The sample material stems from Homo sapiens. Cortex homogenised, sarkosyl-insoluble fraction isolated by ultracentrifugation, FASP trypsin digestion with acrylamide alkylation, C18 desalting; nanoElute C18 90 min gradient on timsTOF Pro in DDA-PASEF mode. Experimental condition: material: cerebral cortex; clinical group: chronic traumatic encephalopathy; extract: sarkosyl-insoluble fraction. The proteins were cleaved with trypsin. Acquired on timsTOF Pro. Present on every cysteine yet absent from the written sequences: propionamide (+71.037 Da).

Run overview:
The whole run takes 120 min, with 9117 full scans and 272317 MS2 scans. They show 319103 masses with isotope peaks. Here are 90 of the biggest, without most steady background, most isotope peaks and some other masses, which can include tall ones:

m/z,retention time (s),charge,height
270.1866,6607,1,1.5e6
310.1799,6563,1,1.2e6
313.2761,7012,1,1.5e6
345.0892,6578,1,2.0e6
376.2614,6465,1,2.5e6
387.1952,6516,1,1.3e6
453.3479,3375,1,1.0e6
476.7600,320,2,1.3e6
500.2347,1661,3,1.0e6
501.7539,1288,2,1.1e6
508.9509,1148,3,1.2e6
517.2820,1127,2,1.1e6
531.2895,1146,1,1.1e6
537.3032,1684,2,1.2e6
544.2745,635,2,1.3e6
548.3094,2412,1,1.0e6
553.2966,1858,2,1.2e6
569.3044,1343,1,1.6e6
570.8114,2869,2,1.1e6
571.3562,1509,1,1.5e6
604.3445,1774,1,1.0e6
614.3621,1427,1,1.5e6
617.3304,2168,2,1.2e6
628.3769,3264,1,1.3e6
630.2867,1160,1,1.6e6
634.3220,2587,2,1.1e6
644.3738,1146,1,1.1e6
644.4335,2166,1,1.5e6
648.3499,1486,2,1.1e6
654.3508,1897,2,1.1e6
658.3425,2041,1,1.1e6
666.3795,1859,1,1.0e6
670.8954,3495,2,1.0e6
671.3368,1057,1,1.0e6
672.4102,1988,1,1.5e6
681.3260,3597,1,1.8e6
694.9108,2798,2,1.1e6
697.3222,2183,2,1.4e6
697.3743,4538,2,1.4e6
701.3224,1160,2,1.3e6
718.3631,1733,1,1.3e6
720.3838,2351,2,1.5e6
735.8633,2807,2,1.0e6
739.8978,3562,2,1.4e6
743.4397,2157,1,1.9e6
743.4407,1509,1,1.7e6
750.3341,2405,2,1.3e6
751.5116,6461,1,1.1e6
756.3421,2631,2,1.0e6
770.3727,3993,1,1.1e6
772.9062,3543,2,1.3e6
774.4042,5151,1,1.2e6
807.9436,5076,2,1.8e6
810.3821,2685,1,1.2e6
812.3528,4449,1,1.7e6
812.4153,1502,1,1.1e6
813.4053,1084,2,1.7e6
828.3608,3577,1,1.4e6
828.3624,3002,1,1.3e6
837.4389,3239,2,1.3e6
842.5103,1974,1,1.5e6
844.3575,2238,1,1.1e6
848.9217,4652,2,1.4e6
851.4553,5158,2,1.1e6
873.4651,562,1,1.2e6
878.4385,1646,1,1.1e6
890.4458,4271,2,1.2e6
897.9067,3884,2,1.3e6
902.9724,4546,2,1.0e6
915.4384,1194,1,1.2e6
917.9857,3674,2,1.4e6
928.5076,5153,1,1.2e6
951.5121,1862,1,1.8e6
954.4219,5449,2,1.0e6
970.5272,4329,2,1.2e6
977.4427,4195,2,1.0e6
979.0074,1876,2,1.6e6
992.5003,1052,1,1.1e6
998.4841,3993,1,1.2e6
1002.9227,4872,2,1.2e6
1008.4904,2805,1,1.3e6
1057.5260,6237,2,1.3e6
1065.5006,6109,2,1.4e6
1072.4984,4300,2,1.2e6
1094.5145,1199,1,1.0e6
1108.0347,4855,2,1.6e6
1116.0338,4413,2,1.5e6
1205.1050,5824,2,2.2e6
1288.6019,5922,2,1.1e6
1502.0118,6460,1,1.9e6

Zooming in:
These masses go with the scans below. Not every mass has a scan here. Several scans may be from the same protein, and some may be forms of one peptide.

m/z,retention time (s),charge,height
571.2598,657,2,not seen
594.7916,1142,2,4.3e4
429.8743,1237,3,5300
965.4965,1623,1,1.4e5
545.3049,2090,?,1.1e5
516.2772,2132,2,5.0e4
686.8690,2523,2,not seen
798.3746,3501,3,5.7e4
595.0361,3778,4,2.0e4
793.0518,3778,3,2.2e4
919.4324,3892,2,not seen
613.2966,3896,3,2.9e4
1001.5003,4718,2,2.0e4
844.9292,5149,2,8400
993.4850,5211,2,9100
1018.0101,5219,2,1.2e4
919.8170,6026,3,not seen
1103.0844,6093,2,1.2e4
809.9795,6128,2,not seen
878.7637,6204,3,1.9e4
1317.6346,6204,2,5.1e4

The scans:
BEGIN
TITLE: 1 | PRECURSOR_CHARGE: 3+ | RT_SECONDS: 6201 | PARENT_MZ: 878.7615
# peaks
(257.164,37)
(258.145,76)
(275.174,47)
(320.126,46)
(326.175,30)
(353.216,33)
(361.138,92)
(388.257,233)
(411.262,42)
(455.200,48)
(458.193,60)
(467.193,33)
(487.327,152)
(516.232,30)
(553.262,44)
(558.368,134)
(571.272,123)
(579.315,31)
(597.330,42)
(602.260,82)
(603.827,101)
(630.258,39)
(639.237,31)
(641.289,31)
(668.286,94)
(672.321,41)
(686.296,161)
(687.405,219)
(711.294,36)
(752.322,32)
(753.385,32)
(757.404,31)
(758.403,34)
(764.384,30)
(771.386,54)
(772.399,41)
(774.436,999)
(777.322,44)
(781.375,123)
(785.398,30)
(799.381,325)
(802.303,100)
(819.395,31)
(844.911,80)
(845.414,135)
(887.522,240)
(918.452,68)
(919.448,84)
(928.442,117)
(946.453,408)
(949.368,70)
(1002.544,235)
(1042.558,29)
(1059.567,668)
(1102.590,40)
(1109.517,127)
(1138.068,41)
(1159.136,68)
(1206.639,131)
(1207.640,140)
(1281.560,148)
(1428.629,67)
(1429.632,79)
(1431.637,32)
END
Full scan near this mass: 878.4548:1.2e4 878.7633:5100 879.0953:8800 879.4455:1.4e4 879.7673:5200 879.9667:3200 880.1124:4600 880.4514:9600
Candidate: ASDSPIDLFYGDFFGDISEAVIQK [near certain, 99%]
Interpreted peaks: y2 (275.174); y3 (388.257); y4 (487.327); y5 (558.368); y6 (687.405); y7 (774.436); y8 (887.522); y9 (1002.544); y10 (1059.567); y11 (1206.639); y11++ (603.827); y15++ (844.911); y16++ (918.452); b4 (361.138); b5 (458.193); b6 (571.272); b7 (686.296); b8 (799.381); b9 (946.453); b10 (1109.517); b12 (1281.560); b13 (1428.629); y2-NH3 (258.145); y7-NH3 (757.404); y10-NH3 (1042.558); b6-H2O (553.262); b7-H2O (668.286); b8-H2O (781.375); b9-H2O (928.442); a8 (771.386); int GDF (320.126); int GDFF (467.193); y15++ isotope (845.414); y11 isotope (1207.640); b13 isotope (1429.632)

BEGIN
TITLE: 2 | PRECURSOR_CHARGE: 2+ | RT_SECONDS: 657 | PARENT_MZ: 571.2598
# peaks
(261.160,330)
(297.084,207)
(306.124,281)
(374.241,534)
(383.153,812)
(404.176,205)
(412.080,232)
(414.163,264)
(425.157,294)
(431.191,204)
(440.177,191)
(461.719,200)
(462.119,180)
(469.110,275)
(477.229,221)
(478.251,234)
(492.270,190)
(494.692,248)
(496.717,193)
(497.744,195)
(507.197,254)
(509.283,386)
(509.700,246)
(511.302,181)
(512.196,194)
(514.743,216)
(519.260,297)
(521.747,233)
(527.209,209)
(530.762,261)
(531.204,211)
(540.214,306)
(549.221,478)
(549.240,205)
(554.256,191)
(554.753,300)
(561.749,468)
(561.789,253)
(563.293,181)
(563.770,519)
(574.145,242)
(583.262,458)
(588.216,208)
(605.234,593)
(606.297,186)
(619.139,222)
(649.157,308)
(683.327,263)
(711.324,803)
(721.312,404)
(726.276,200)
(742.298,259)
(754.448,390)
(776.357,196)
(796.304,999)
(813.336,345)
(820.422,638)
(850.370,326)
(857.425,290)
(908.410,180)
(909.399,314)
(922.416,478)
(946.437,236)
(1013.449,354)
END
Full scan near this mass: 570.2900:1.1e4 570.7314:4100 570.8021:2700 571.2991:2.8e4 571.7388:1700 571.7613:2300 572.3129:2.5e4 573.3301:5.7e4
Candidate: GASIAHCPNSN [near certain, 99%]
Interpreted peaks: y4 (431.191); y5 (605.234); y6 (742.298); y7 (813.336); y9 (1013.449); b7 (711.324); b9 (922.416); b9++ (461.719); y4-NH3 (414.163); y5-NH3 (588.216); y7-NH3 (796.304); y8-H2O (908.410); y8-NH3 (909.399); b6-H2O (519.260); b10-NH3++ (496.717); a7 (683.327); int AHC (383.153)

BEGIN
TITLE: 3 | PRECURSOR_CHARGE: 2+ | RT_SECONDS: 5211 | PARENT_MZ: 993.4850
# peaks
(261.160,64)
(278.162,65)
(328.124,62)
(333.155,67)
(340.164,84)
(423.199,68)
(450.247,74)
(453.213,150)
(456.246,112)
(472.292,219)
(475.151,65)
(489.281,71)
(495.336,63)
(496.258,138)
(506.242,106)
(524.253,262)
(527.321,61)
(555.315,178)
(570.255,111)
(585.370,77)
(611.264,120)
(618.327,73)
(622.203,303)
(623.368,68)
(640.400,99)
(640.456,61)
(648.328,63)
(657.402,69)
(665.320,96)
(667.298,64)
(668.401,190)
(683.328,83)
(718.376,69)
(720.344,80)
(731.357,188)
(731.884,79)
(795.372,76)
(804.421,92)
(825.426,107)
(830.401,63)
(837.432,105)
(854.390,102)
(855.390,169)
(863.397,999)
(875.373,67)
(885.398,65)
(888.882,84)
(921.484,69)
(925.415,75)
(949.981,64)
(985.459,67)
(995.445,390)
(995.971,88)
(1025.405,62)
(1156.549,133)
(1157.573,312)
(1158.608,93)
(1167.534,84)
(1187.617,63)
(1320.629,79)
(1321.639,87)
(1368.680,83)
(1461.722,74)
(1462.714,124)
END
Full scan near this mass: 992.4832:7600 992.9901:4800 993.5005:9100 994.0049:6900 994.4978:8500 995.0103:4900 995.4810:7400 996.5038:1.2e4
Candidate: FIPNQTEAMEFDIFQR [very likely, 90%]
Interpreted peaks: y3 (450.247); y6 (825.426); y9 (1156.549); y14++ (863.397); b2 (261.160); b7 (830.401); y14-H2O++ (854.390); int PNQ (340.164); int PNQTE (570.255)

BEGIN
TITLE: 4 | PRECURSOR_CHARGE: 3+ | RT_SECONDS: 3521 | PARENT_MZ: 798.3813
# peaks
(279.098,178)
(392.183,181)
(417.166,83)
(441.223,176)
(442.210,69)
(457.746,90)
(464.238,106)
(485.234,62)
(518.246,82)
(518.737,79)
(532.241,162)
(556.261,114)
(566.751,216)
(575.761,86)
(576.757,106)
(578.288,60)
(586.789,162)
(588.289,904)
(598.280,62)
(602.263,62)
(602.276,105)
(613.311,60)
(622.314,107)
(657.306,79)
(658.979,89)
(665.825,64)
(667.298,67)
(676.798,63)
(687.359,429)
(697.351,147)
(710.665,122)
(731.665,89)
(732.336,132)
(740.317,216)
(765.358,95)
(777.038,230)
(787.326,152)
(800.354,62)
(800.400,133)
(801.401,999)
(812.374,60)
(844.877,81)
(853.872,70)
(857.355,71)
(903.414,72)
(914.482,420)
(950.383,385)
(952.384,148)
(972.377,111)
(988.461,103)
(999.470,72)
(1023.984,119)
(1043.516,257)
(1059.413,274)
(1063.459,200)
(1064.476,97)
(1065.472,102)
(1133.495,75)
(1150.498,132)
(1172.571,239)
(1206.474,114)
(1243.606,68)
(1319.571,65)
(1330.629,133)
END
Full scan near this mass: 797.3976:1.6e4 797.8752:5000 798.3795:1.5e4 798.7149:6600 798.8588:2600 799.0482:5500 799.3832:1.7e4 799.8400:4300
Candidate: TVM[+15.9949]AHGCYLSAEELNVFHER [near certain, 99%]
Interpreted peaks: y3 (441.223); y4 (588.289); y5 (687.359); y6 (801.401); y7 (914.482); y7++ (457.746); y8 (1043.516); y9 (1172.571); y9++ (586.789); y10 (1243.606); y10++ (622.314); y11 (1330.629); y11++ (665.825); y18+++ (731.665); b5 (556.261); b7 (787.326); b8 (950.383); b9 (1063.459); b9++ (532.241); b10 (1150.498); b10++ (575.761); b13++ (740.317); b15++ (853.872); b16++ (903.414); y10-H2O++ (613.311); y11-NH3++ (657.306); b9-CH4SO (999.470); b10-H2O++ (566.751); b11-H2O++ (602.263); b15-H2O++ (844.877); p-CH4SO+++ (777.038)
Apparently also in the isolation window: YDLFSDDYDTSEK/2 at m/z 799.34, with b2 (279.098); b3 (392.183); y4 (464.238); y7 (857.355); y8 (972.377); y9 (1059.413); y10 (1206.474); y11 (1319.571)

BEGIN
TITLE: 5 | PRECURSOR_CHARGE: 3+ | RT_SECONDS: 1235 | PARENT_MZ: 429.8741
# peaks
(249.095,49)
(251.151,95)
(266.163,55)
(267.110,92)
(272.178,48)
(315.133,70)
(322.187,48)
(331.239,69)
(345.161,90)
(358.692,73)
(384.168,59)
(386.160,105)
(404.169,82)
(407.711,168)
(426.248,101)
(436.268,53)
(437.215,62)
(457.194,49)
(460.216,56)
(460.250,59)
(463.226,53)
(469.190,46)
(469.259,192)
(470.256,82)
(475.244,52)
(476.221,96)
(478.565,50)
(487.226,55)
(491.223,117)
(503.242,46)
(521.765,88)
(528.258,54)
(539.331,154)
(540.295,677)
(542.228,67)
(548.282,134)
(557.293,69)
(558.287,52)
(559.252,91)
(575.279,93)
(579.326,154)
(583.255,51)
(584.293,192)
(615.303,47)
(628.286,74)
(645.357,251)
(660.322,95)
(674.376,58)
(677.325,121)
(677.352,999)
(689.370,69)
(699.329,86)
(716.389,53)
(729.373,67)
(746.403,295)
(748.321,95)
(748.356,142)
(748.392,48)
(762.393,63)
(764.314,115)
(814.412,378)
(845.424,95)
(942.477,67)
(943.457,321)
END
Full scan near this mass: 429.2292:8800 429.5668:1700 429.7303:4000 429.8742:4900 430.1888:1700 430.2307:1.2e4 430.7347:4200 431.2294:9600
Candidate: CAVEHHAFFR [near certain, 99%]
Interpreted peaks: y2 (322.187); y3 (469.259); y4 (540.295); y5 (677.352); y6 (814.412); y6++ (407.711); y7 (943.457); y8++ (521.765); y9++ (557.293); b3 (345.161); b6 (748.321); y5-NH3 (660.322); y7-H2O++ (463.226); y9-H2O++ (548.282); int EH (267.110); int EHH-H2O (386.160); int EHH (404.169); int AVEH (437.215); int VEHH (503.242)
Apparently also in the isolation window: KAFPEHLYQR/3 at m/z 430.23, with y4 (579.326); y5 (716.389); y6 (845.424); y7 (942.477)

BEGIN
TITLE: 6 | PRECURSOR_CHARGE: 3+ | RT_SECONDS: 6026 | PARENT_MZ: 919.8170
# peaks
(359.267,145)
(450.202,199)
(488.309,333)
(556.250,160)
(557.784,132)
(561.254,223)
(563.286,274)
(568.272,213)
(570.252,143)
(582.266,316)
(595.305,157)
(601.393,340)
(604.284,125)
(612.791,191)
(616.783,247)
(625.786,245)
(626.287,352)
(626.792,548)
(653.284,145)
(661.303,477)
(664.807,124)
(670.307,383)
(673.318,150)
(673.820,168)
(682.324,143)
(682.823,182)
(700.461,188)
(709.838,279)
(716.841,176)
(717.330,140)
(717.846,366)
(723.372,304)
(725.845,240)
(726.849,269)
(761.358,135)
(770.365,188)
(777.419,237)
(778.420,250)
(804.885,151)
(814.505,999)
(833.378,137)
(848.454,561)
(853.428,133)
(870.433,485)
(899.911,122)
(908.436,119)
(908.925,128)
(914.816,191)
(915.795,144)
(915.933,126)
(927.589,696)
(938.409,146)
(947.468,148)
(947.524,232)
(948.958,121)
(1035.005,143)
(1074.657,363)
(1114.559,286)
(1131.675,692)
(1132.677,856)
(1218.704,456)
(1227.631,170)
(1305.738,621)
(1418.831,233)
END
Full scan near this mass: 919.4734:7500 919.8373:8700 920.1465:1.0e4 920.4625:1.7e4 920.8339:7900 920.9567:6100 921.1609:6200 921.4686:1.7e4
Candidate: GASIAHCP[+15.9949]NSNLSLSSGFLNVLEVLK [toss-up, 60%]; or GASIAH[+15.9949]CPNSNLSLSSGFLNVLEVLK [long shot, 15%]
Interpreted peaks (best match): y3 (359.267); y4 (488.309); y5 (601.393); y6 (700.461); y7 (814.505); y8 (927.589); y9 (1074.657); y10 (1131.675); y11 (1218.704); y12 (1305.738); y13 (1418.831); b9 (938.409); b11++ (570.252); b12++ (626.792); b13++ (670.307); b14++ (726.849); b15++ (770.365); b18++ (915.933); b13-H2O++ (661.303); b14-H2O++ (717.846); b15-H2O++ (761.358); b16-H2O++ (804.885); y10 isotope (1132.677)

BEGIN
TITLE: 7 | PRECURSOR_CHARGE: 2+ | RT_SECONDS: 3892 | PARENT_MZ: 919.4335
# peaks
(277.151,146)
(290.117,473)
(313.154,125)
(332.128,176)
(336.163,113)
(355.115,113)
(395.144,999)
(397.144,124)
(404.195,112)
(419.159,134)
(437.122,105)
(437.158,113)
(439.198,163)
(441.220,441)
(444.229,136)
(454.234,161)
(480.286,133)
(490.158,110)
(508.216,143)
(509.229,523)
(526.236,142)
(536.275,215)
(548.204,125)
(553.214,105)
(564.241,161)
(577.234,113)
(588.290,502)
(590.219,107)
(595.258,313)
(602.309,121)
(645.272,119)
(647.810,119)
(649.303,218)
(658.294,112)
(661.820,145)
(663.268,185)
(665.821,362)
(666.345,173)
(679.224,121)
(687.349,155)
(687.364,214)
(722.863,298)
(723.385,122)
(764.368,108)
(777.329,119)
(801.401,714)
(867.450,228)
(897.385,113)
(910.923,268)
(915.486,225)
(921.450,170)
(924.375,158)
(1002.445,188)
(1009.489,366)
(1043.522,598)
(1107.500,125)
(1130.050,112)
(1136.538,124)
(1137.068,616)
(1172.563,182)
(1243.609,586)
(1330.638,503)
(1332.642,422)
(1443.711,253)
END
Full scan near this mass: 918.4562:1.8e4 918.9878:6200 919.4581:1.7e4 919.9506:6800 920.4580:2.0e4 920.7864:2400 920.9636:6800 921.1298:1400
Compared with scan 4, the neutral mass is about 555.27 Da lighter. Recurring here: that scan's y4, y5, y6, y8, y9, y10, y11 and y11++.
Candidate: GCYLSAEELNVFHER [near certain, 99%]
Interpreted peaks: y3 (441.220); y4 (588.290); y5 (687.364); y6 (801.401); y8 (1043.522); y9 (1172.563); y10 (1243.609); y11 (1330.638); y11++ (665.821); y12 (1443.711); b3 (395.144); b4 (508.216); b5 (595.258); b8 (924.375); b5-H2O (577.234); b7-H2O (777.329); p-NH3++ (910.923)

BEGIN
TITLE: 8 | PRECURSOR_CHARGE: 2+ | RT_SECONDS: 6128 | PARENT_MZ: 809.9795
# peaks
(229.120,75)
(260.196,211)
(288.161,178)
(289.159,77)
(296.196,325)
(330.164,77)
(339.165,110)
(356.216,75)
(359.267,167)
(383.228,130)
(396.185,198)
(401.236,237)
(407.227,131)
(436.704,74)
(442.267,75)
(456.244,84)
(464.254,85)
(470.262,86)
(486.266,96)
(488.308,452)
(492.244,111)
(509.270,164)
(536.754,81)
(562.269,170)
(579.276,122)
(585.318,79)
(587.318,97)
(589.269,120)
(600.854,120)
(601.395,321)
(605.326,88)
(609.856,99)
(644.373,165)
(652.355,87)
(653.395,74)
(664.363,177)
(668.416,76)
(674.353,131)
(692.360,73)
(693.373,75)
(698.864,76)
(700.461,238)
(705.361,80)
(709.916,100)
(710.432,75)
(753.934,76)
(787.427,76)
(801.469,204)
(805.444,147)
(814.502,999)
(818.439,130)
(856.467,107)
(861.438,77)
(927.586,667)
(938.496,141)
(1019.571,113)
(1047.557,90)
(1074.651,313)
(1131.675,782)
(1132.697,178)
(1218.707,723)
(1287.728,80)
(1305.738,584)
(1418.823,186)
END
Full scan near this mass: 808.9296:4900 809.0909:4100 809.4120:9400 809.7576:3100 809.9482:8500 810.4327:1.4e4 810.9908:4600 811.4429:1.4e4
Candidate: LSLSSGFLNVLEVLK [near certain, 99%]
Interpreted peaks: y2 (260.196); y3 (359.267); y4 (488.308); y5 (601.395); y6 (700.461); y7 (814.502); y8 (927.586); y9 (1074.651); y10 (1131.675); y11 (1218.707); y11++ (609.856); y12 (1305.738); y13 (1418.823); y13++ (709.916); b4 (401.236); b7 (692.360); b8 (805.444); y11-H2O++ (600.854); y12-H2O (1287.728); y12-H2O++ (644.373); b3-H2O (296.196); b4-H2O (383.228); b5-H2O (470.262); b7-H2O (674.353); b8-H2O (787.427); a7 (664.363); int EV (229.120); int NVLE (456.244)

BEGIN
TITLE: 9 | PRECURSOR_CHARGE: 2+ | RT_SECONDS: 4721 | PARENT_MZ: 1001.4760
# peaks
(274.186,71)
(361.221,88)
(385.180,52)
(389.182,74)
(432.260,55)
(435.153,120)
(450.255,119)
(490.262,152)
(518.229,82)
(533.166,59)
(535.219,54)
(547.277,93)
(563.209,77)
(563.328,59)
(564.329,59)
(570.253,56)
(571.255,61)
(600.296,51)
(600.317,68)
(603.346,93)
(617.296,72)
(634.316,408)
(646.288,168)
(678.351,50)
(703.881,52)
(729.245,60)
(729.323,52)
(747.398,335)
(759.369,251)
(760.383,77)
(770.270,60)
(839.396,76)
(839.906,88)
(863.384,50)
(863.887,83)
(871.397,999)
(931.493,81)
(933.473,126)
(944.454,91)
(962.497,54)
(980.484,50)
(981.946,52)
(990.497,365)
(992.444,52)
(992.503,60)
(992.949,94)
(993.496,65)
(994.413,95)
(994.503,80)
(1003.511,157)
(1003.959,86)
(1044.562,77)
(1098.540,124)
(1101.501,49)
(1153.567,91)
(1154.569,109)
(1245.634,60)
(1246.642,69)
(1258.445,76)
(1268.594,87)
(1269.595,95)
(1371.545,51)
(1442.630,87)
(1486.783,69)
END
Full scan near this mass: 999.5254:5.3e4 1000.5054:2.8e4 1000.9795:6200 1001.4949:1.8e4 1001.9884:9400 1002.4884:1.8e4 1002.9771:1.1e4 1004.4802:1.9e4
Candidate: FIPNQTEAM[+15.9949]EFDIFQR [very likely, 90%]
Interpreted peaks: y3 (450.255); y4 (563.328); y5 (678.351); y8 (1101.501); y14++ (871.397); b5 (600.317); y14-CH4SO++ (839.396); p-NH3++ (992.949); int PNQTE (570.253)

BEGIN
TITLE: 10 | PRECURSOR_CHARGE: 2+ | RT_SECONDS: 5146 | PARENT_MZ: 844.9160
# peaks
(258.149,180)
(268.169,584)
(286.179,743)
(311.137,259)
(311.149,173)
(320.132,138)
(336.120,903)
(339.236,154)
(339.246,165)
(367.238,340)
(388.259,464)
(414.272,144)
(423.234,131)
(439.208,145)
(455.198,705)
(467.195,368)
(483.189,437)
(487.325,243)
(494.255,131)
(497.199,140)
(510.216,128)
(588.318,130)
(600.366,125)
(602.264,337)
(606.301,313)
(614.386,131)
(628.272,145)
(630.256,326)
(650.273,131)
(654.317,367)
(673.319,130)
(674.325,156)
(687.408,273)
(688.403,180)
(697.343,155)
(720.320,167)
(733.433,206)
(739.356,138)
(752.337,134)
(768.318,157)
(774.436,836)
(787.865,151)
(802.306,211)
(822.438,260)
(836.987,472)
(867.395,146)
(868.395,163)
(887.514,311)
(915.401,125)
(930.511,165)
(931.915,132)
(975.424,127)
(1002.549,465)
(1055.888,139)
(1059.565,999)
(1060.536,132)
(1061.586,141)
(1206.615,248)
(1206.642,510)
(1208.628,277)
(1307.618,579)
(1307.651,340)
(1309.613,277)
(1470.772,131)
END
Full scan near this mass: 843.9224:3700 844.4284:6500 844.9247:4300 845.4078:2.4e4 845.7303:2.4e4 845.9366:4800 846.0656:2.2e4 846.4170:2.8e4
Compared with scan 1, this peptide measures about 945.45 Da lighter. Shared peaks include that scan's y3, y4, y6, y7, y8, y9, y10 and y11. Shifted by that mass: that scan's b12 to 336.120 (b3 here), b13 to 483.189 (b4 here).
Candidate: YGDFFGDISEAVIQK [near certain, 99%]
Interpreted peaks: y3 (388.259); y4 (487.325); y6 (687.408); y7 (774.436); y8 (887.514); y9 (1002.549); y10 (1059.565); y11 (1206.642); b3 (336.120); b4 (483.189); b5 (630.256); b7 (802.306); b8 (915.401); y2-NH3 (258.149); a5 (602.264); int GDFF (467.195)

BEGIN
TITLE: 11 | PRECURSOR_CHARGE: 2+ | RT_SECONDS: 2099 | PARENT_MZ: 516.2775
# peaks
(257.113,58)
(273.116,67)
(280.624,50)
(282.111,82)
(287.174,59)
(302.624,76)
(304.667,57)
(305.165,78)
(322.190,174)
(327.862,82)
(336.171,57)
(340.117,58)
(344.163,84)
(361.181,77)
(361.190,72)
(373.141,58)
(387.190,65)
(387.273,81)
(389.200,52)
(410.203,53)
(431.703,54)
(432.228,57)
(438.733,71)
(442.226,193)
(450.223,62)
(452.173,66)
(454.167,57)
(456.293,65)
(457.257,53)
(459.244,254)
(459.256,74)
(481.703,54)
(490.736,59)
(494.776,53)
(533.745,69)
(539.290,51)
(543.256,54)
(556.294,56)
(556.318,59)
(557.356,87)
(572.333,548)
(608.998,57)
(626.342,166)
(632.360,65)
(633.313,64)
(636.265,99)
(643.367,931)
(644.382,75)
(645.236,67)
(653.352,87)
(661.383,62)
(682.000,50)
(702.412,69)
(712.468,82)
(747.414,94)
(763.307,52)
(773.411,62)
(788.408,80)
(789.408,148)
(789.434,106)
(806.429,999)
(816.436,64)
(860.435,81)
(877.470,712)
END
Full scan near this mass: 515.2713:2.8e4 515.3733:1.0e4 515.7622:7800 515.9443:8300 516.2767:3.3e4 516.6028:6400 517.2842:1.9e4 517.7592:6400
Candidate: GPAYALHFR [near certain, 99%]
Interpreted peaks: y2 (322.190); y3 (459.244); y4 (572.333); y5 (643.367); y6 (806.429); y7 (877.470); y2-NH3 (305.165); y3-NH3 (442.226); y5-NH3 (626.342); y6-NH3 (789.408); y7-NH3 (860.435)

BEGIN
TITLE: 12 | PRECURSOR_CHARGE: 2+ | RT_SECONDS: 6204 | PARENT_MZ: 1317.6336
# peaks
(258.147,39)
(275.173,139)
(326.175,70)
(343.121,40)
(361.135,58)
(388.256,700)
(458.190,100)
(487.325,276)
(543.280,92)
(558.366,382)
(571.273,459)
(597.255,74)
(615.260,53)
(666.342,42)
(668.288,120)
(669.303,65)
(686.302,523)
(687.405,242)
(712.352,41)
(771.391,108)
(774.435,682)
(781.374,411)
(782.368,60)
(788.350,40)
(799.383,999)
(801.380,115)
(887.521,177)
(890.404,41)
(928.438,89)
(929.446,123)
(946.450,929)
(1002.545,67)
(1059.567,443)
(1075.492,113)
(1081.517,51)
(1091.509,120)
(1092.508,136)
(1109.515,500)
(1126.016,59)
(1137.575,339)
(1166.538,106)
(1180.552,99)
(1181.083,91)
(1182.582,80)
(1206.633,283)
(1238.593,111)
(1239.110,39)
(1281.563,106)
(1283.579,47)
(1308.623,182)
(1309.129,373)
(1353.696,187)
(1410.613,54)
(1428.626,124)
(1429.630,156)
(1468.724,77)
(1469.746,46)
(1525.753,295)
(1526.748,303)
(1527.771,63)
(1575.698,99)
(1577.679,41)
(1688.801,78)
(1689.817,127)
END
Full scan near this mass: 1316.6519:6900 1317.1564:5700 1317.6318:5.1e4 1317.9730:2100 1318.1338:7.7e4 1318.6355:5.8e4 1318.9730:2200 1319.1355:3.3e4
The same neutral mass as scan 1, in a different charge state and at about the same time. Recurring here: scan 1's y4, y5, y6, y7, y8, y9, y10 and y11.
Candidate: ASDSPIDLFYGDFFGDISEAVIQK [near certain, 99%]
Interpreted peaks: y2 (275.173); y3 (388.256); y4 (487.325); y5 (558.366); y6 (687.405); y7 (774.435); y8 (887.521); y9 (1002.545); y10 (1059.567); y11 (1206.633); y12 (1353.696); y13 (1468.724); y14 (1525.753); y15 (1688.801); y20++ (1137.575); y21++ (1181.083); y22++ (1238.593); b4 (361.135); b5 (458.190); b6 (571.273); b7 (686.302); b8 (799.383); b9 (946.450); b10 (1109.515); b11 (1166.538); b12 (1281.563); b13 (1428.626); b14 (1575.698); y2-NH3 (258.147); b4-H2O (343.121); b7-H2O (668.288); b8-H2O (781.374); b9-H2O (928.438); b10-H2O (1091.509); b13-H2O (1410.613); a6 (543.280); a8 (771.391); a10 (1081.517); p-H2O++ (1308.623); p-NH3++ (1309.129); b10-H2O isotope (1092.508); b13 isotope (1429.630); y14 isotope (1526.748); y15 isotope (1689.817)

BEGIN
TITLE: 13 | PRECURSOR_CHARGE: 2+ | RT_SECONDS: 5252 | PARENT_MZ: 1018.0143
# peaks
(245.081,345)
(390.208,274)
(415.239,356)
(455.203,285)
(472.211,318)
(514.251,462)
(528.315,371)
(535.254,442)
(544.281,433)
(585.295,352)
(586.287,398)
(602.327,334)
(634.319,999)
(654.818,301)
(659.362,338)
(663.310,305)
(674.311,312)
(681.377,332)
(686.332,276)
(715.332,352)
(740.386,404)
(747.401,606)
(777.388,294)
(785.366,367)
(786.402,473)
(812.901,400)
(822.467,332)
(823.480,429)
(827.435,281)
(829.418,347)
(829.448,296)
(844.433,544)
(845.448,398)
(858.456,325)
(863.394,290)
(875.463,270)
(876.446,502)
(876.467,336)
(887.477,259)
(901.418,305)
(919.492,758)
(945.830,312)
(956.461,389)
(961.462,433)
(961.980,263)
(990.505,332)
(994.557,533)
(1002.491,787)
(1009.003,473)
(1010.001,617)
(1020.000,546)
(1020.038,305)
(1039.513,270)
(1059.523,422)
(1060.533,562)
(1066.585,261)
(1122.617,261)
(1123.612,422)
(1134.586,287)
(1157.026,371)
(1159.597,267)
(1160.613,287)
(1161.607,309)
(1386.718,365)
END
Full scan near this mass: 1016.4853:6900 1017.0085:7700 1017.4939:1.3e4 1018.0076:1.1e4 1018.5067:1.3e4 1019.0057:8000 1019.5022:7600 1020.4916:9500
Candidate: LPFGIEEN[+0.9840]GGTPFLTAASGR [likely, 70%]
Interpreted peaks: y4 (390.208); y9 (919.492); y12 (1134.586); y19++ (961.462); b4 (415.239); b5 (528.315); b7 (786.402); b8 (901.418); y6-H2O (544.281); y11-NH3 (1060.533); p-H2O++ (1009.003)

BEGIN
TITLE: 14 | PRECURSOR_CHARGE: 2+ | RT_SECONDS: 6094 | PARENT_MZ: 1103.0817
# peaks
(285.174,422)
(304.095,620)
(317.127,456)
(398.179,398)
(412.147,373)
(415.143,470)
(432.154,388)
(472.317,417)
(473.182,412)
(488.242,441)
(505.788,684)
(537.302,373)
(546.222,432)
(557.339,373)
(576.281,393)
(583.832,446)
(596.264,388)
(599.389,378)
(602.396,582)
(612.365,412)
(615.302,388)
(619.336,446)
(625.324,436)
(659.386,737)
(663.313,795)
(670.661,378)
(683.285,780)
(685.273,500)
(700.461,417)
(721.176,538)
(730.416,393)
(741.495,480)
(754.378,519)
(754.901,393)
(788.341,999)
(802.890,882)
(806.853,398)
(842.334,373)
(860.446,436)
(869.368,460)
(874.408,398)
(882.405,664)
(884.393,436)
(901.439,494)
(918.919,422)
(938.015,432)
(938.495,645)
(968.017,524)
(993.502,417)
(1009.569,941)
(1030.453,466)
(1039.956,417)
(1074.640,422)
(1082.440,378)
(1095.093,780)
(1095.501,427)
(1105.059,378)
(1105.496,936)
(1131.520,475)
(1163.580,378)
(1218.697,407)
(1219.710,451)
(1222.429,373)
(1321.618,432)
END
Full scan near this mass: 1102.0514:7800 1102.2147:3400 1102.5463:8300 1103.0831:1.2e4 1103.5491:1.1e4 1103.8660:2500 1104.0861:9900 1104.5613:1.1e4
Candidate: CPNSNLSLSSGFLNVLEVLK [long shot, 25%]
Interpreted peaks: y6 (700.461); y9 (1074.640); y11 (1218.697); b4 (473.182); b11 (1131.520); y10-H2O++ (557.339); b6-NH3 (683.285); b8-H2O (882.405); y11 isotope (1219.710)

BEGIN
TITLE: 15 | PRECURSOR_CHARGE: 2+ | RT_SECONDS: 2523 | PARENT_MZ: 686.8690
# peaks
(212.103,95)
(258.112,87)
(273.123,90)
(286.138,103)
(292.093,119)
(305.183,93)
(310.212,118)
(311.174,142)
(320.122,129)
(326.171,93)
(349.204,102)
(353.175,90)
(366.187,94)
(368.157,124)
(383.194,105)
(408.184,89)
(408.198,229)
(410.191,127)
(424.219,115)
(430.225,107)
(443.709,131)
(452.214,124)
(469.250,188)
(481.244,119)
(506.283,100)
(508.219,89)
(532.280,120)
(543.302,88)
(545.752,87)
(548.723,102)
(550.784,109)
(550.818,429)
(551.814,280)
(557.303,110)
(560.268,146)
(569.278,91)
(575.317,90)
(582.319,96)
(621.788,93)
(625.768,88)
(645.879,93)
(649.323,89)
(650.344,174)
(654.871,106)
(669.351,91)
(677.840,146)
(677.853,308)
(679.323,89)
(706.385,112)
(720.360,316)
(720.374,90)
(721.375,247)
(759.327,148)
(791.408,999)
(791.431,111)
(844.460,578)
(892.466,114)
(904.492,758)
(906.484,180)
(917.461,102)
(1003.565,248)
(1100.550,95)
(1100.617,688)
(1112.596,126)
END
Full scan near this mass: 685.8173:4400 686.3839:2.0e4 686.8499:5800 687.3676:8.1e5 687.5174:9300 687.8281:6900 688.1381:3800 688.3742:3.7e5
Candidate: ASNPVIAAQLCSK [near certain, 99%]
Interpreted peaks: y3 (408.198); y5 (649.323); y6 (720.374); y7 (791.408); y8 (904.492); y9 (1003.565); y10 (1100.617); y10++ (550.818); b3 (273.123); b5 (469.250); b6 (582.319); b5-NH3 (452.214); b8-H2O (706.385); p-H2O++ (677.853); int NP (212.103); int PVI (310.212); int NPV (311.174)

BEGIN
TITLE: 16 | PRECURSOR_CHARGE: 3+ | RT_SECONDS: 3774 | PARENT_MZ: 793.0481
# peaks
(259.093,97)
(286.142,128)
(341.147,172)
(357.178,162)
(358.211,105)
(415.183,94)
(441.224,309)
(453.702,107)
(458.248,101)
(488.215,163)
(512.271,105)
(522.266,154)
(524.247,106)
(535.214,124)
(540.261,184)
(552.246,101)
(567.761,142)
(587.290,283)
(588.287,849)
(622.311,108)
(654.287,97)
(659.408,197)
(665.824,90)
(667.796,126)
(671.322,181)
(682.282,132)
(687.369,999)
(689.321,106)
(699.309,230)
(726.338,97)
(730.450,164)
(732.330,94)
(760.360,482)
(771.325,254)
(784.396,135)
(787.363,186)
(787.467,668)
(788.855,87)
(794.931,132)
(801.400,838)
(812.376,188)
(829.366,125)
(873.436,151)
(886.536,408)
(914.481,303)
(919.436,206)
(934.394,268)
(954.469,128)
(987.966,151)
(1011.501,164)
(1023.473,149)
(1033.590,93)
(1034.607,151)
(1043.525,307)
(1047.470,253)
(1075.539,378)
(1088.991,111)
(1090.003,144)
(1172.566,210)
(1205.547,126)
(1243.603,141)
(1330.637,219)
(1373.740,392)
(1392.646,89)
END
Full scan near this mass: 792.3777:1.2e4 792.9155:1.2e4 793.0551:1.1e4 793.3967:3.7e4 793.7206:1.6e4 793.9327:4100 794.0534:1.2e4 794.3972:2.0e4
Against scan 4, this peptide measures about 16.00 Da lighter. Shared peaks include that scan's y6, y7, y8, y9, y10, y10++, y11 and y11++. Shifted by that mass, divided by the ion's charge: that scan's b5 to 540.261, b7 to 771.325, b8 to 934.394, b9 to 1047.470, b9++ to 524.247.
Candidate: TVMAHGCYLSAEELNVFHER [near certain, 99%]
Interpreted peaks: y3 (441.224); y4 (588.287); y5 (687.369); y6 (801.400); y7 (914.481); y8 (1043.525); y8++ (522.266); y9 (1172.566); y10 (1243.603); y10++ (622.311); y11 (1330.637); y11++ (665.824); y15++ (919.436); y16++ (987.966); y17++ (1023.473); y18++ (1088.991); y18+++ (726.338); b5 (540.261); b7 (771.325); b8 (934.394); b9 (1047.470); b9++ (524.247); b10++ (567.761); b11 (1205.547); b12++ (667.796); b13++ (732.330); b14++ (788.855); p-NH3+++ (787.363); int EE (259.093); int ELN (357.178)

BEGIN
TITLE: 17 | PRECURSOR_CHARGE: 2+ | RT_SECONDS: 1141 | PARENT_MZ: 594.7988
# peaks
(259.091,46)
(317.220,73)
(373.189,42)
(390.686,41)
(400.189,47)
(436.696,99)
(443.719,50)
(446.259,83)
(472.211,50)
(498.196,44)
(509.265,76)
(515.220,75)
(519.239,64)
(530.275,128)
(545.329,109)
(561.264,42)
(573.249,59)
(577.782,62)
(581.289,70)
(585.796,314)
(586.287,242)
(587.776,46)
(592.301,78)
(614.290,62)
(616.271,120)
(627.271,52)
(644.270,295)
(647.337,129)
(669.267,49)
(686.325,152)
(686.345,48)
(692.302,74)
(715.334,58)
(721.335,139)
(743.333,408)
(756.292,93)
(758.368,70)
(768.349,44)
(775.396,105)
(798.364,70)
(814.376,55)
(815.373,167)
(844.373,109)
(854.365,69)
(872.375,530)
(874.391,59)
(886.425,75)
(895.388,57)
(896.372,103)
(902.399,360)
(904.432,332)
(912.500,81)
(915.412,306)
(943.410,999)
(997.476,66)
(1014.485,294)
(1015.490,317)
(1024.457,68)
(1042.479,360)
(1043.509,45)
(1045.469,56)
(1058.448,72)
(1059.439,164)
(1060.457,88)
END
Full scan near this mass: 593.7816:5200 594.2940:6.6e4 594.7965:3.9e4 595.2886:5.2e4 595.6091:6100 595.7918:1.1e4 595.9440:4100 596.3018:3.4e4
Candidate: ENRDEVEAVK [near certain, 99%]
Interpreted peaks: y3 (317.220); y4 (446.259); y5 (545.329); y9++ (530.275); b3 (400.189); b4 (515.220); b5 (644.270); b6 (743.333); b7 (872.375); b7++ (436.696); b8 (943.410); b8++ (472.211); b9 (1042.479); b4-NH3 (498.196); b7-H2O (854.365); b9-H2O (1024.457); a5 (616.271); a6 (715.334); a7 (844.373); a8 (915.412); a9 (1014.485); p-H2O++ (585.796); p-NH3++ (586.287); a9 isotope (1015.490)

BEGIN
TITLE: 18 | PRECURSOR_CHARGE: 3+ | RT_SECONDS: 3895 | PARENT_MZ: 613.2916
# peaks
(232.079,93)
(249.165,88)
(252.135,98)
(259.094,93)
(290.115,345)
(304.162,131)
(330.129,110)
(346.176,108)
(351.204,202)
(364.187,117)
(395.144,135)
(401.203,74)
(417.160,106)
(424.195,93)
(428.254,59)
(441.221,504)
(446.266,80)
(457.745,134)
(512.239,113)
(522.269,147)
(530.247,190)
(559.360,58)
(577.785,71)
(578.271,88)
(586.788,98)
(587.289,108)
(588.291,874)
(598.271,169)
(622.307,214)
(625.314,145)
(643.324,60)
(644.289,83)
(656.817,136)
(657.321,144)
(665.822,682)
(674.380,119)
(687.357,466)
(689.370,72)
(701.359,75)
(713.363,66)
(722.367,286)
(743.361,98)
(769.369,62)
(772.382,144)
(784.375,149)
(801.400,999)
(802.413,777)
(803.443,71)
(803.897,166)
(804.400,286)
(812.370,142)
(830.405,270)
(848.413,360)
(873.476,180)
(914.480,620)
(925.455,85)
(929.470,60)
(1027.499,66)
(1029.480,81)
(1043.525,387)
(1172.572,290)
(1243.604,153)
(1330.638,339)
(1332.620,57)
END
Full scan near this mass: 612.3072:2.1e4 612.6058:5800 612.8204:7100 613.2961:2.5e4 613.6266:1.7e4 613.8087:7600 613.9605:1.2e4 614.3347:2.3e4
Same neutral mass as scan 7, in a different charge state and at about the same time. Shared peaks include scan 7's y4, y5, y6, y8, y9, y10, y11 and y11++.
Candidate: GCYLSAEELNVFHER [near certain, 99%]
Interpreted peaks: y2 (304.162); y3 (441.221); y4 (588.291); y5 (687.357); y6 (801.400); y6++ (401.203); y7 (914.480); y7++ (457.745); y8 (1043.525); y8++ (522.269); y9 (1172.572); y9++ (586.788); y10 (1243.604); y10++ (622.307); y11 (1330.638); y11++ (665.822); y12++ (722.367); y13++ (803.897); b2 (232.079); b3 (395.144); y3-NH3 (424.195); y6-NH3 (784.375); y9-H2O++ (577.785); y9-NH3++ (578.271); y11-H2O++ (656.817); y12-H2O++ (713.363); int EE (259.094); int AEE (330.129); int YLS-H2O (346.176); int YLS (364.187); int SAEE (417.160); y9++ isotope (587.289); y11-H2O++ isotope (657.321); y13++ isotope (804.400)

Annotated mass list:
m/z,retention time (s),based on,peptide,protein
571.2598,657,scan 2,GASIAHCPNSN,GDA
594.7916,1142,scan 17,ENRDEVEAVK,GDA
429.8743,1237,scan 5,CAVEHHAFFR,EPB41L4B (or a close relative)
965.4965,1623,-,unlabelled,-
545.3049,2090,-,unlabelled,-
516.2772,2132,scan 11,GPAYALHFR,EPB41L4B
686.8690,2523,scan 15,ASNPVIAAQLCSK,EPB41L4B
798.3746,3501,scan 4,TVM[+15.9949]AHGCYLSAEELNVFHER,GDA
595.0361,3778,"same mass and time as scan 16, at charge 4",TVMAHGCYLSAEELNVFHER,GDA
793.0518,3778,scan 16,TVMAHGCYLSAEELNVFHER,GDA
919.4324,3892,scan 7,GCYLSAEELNVFHER,GDA
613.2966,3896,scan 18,GCYLSAEELNVFHER,GDA
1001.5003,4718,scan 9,FIPNQTEAM[+15.9949]EFDIFQR,EPB41L4B
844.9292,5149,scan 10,YGDFFGDISEAVIQK,GDA
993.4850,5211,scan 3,FIPNQTEAMEFDIFQR,EPB41L4B
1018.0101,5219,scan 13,LPFGIEEN[+0.9840]GGTPFLTAASGR (uncertain),"EPB41L4B, if the peptide is right"
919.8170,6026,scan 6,GASIAHCP[+15.9949]NSNLSLSSGFLNVLEVLK (uncertain),"GDA, if the peptide is right"
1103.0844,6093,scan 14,CPNSNLSLSSGFLNVLEVLK (only a guess),"GDA, if the peptide is right"
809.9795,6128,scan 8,LSLSSGFLNVLEVLK,GDA
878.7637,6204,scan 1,ASDSPIDLFYGDFFGDISEAVIQK,GDA
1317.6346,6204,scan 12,ASDSPIDLFYGDFFGDISEAVIQK,GDA

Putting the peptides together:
- Scans 1, 2, 4, 7, 8, 10, 12, 16, 17 and 18: 7 peptides of Guanine deaminase (GDA, Q9Y2T3). These scans cover residues 243-252, 275-320 and 404-427 of its 454 residues. Scans 6 and 14 may belong here too.
- Scans 3, 5, 9, 11 and 15: 4 peptides of Band 4.1-like protein 4B (EPB41L4B, Q9H329). These scans cover residues 153-161, 231-246, 357-366 and 427-439 of its 900 residues. 1 of the peptides could also come from a close relative. Scan 13 may belong here too.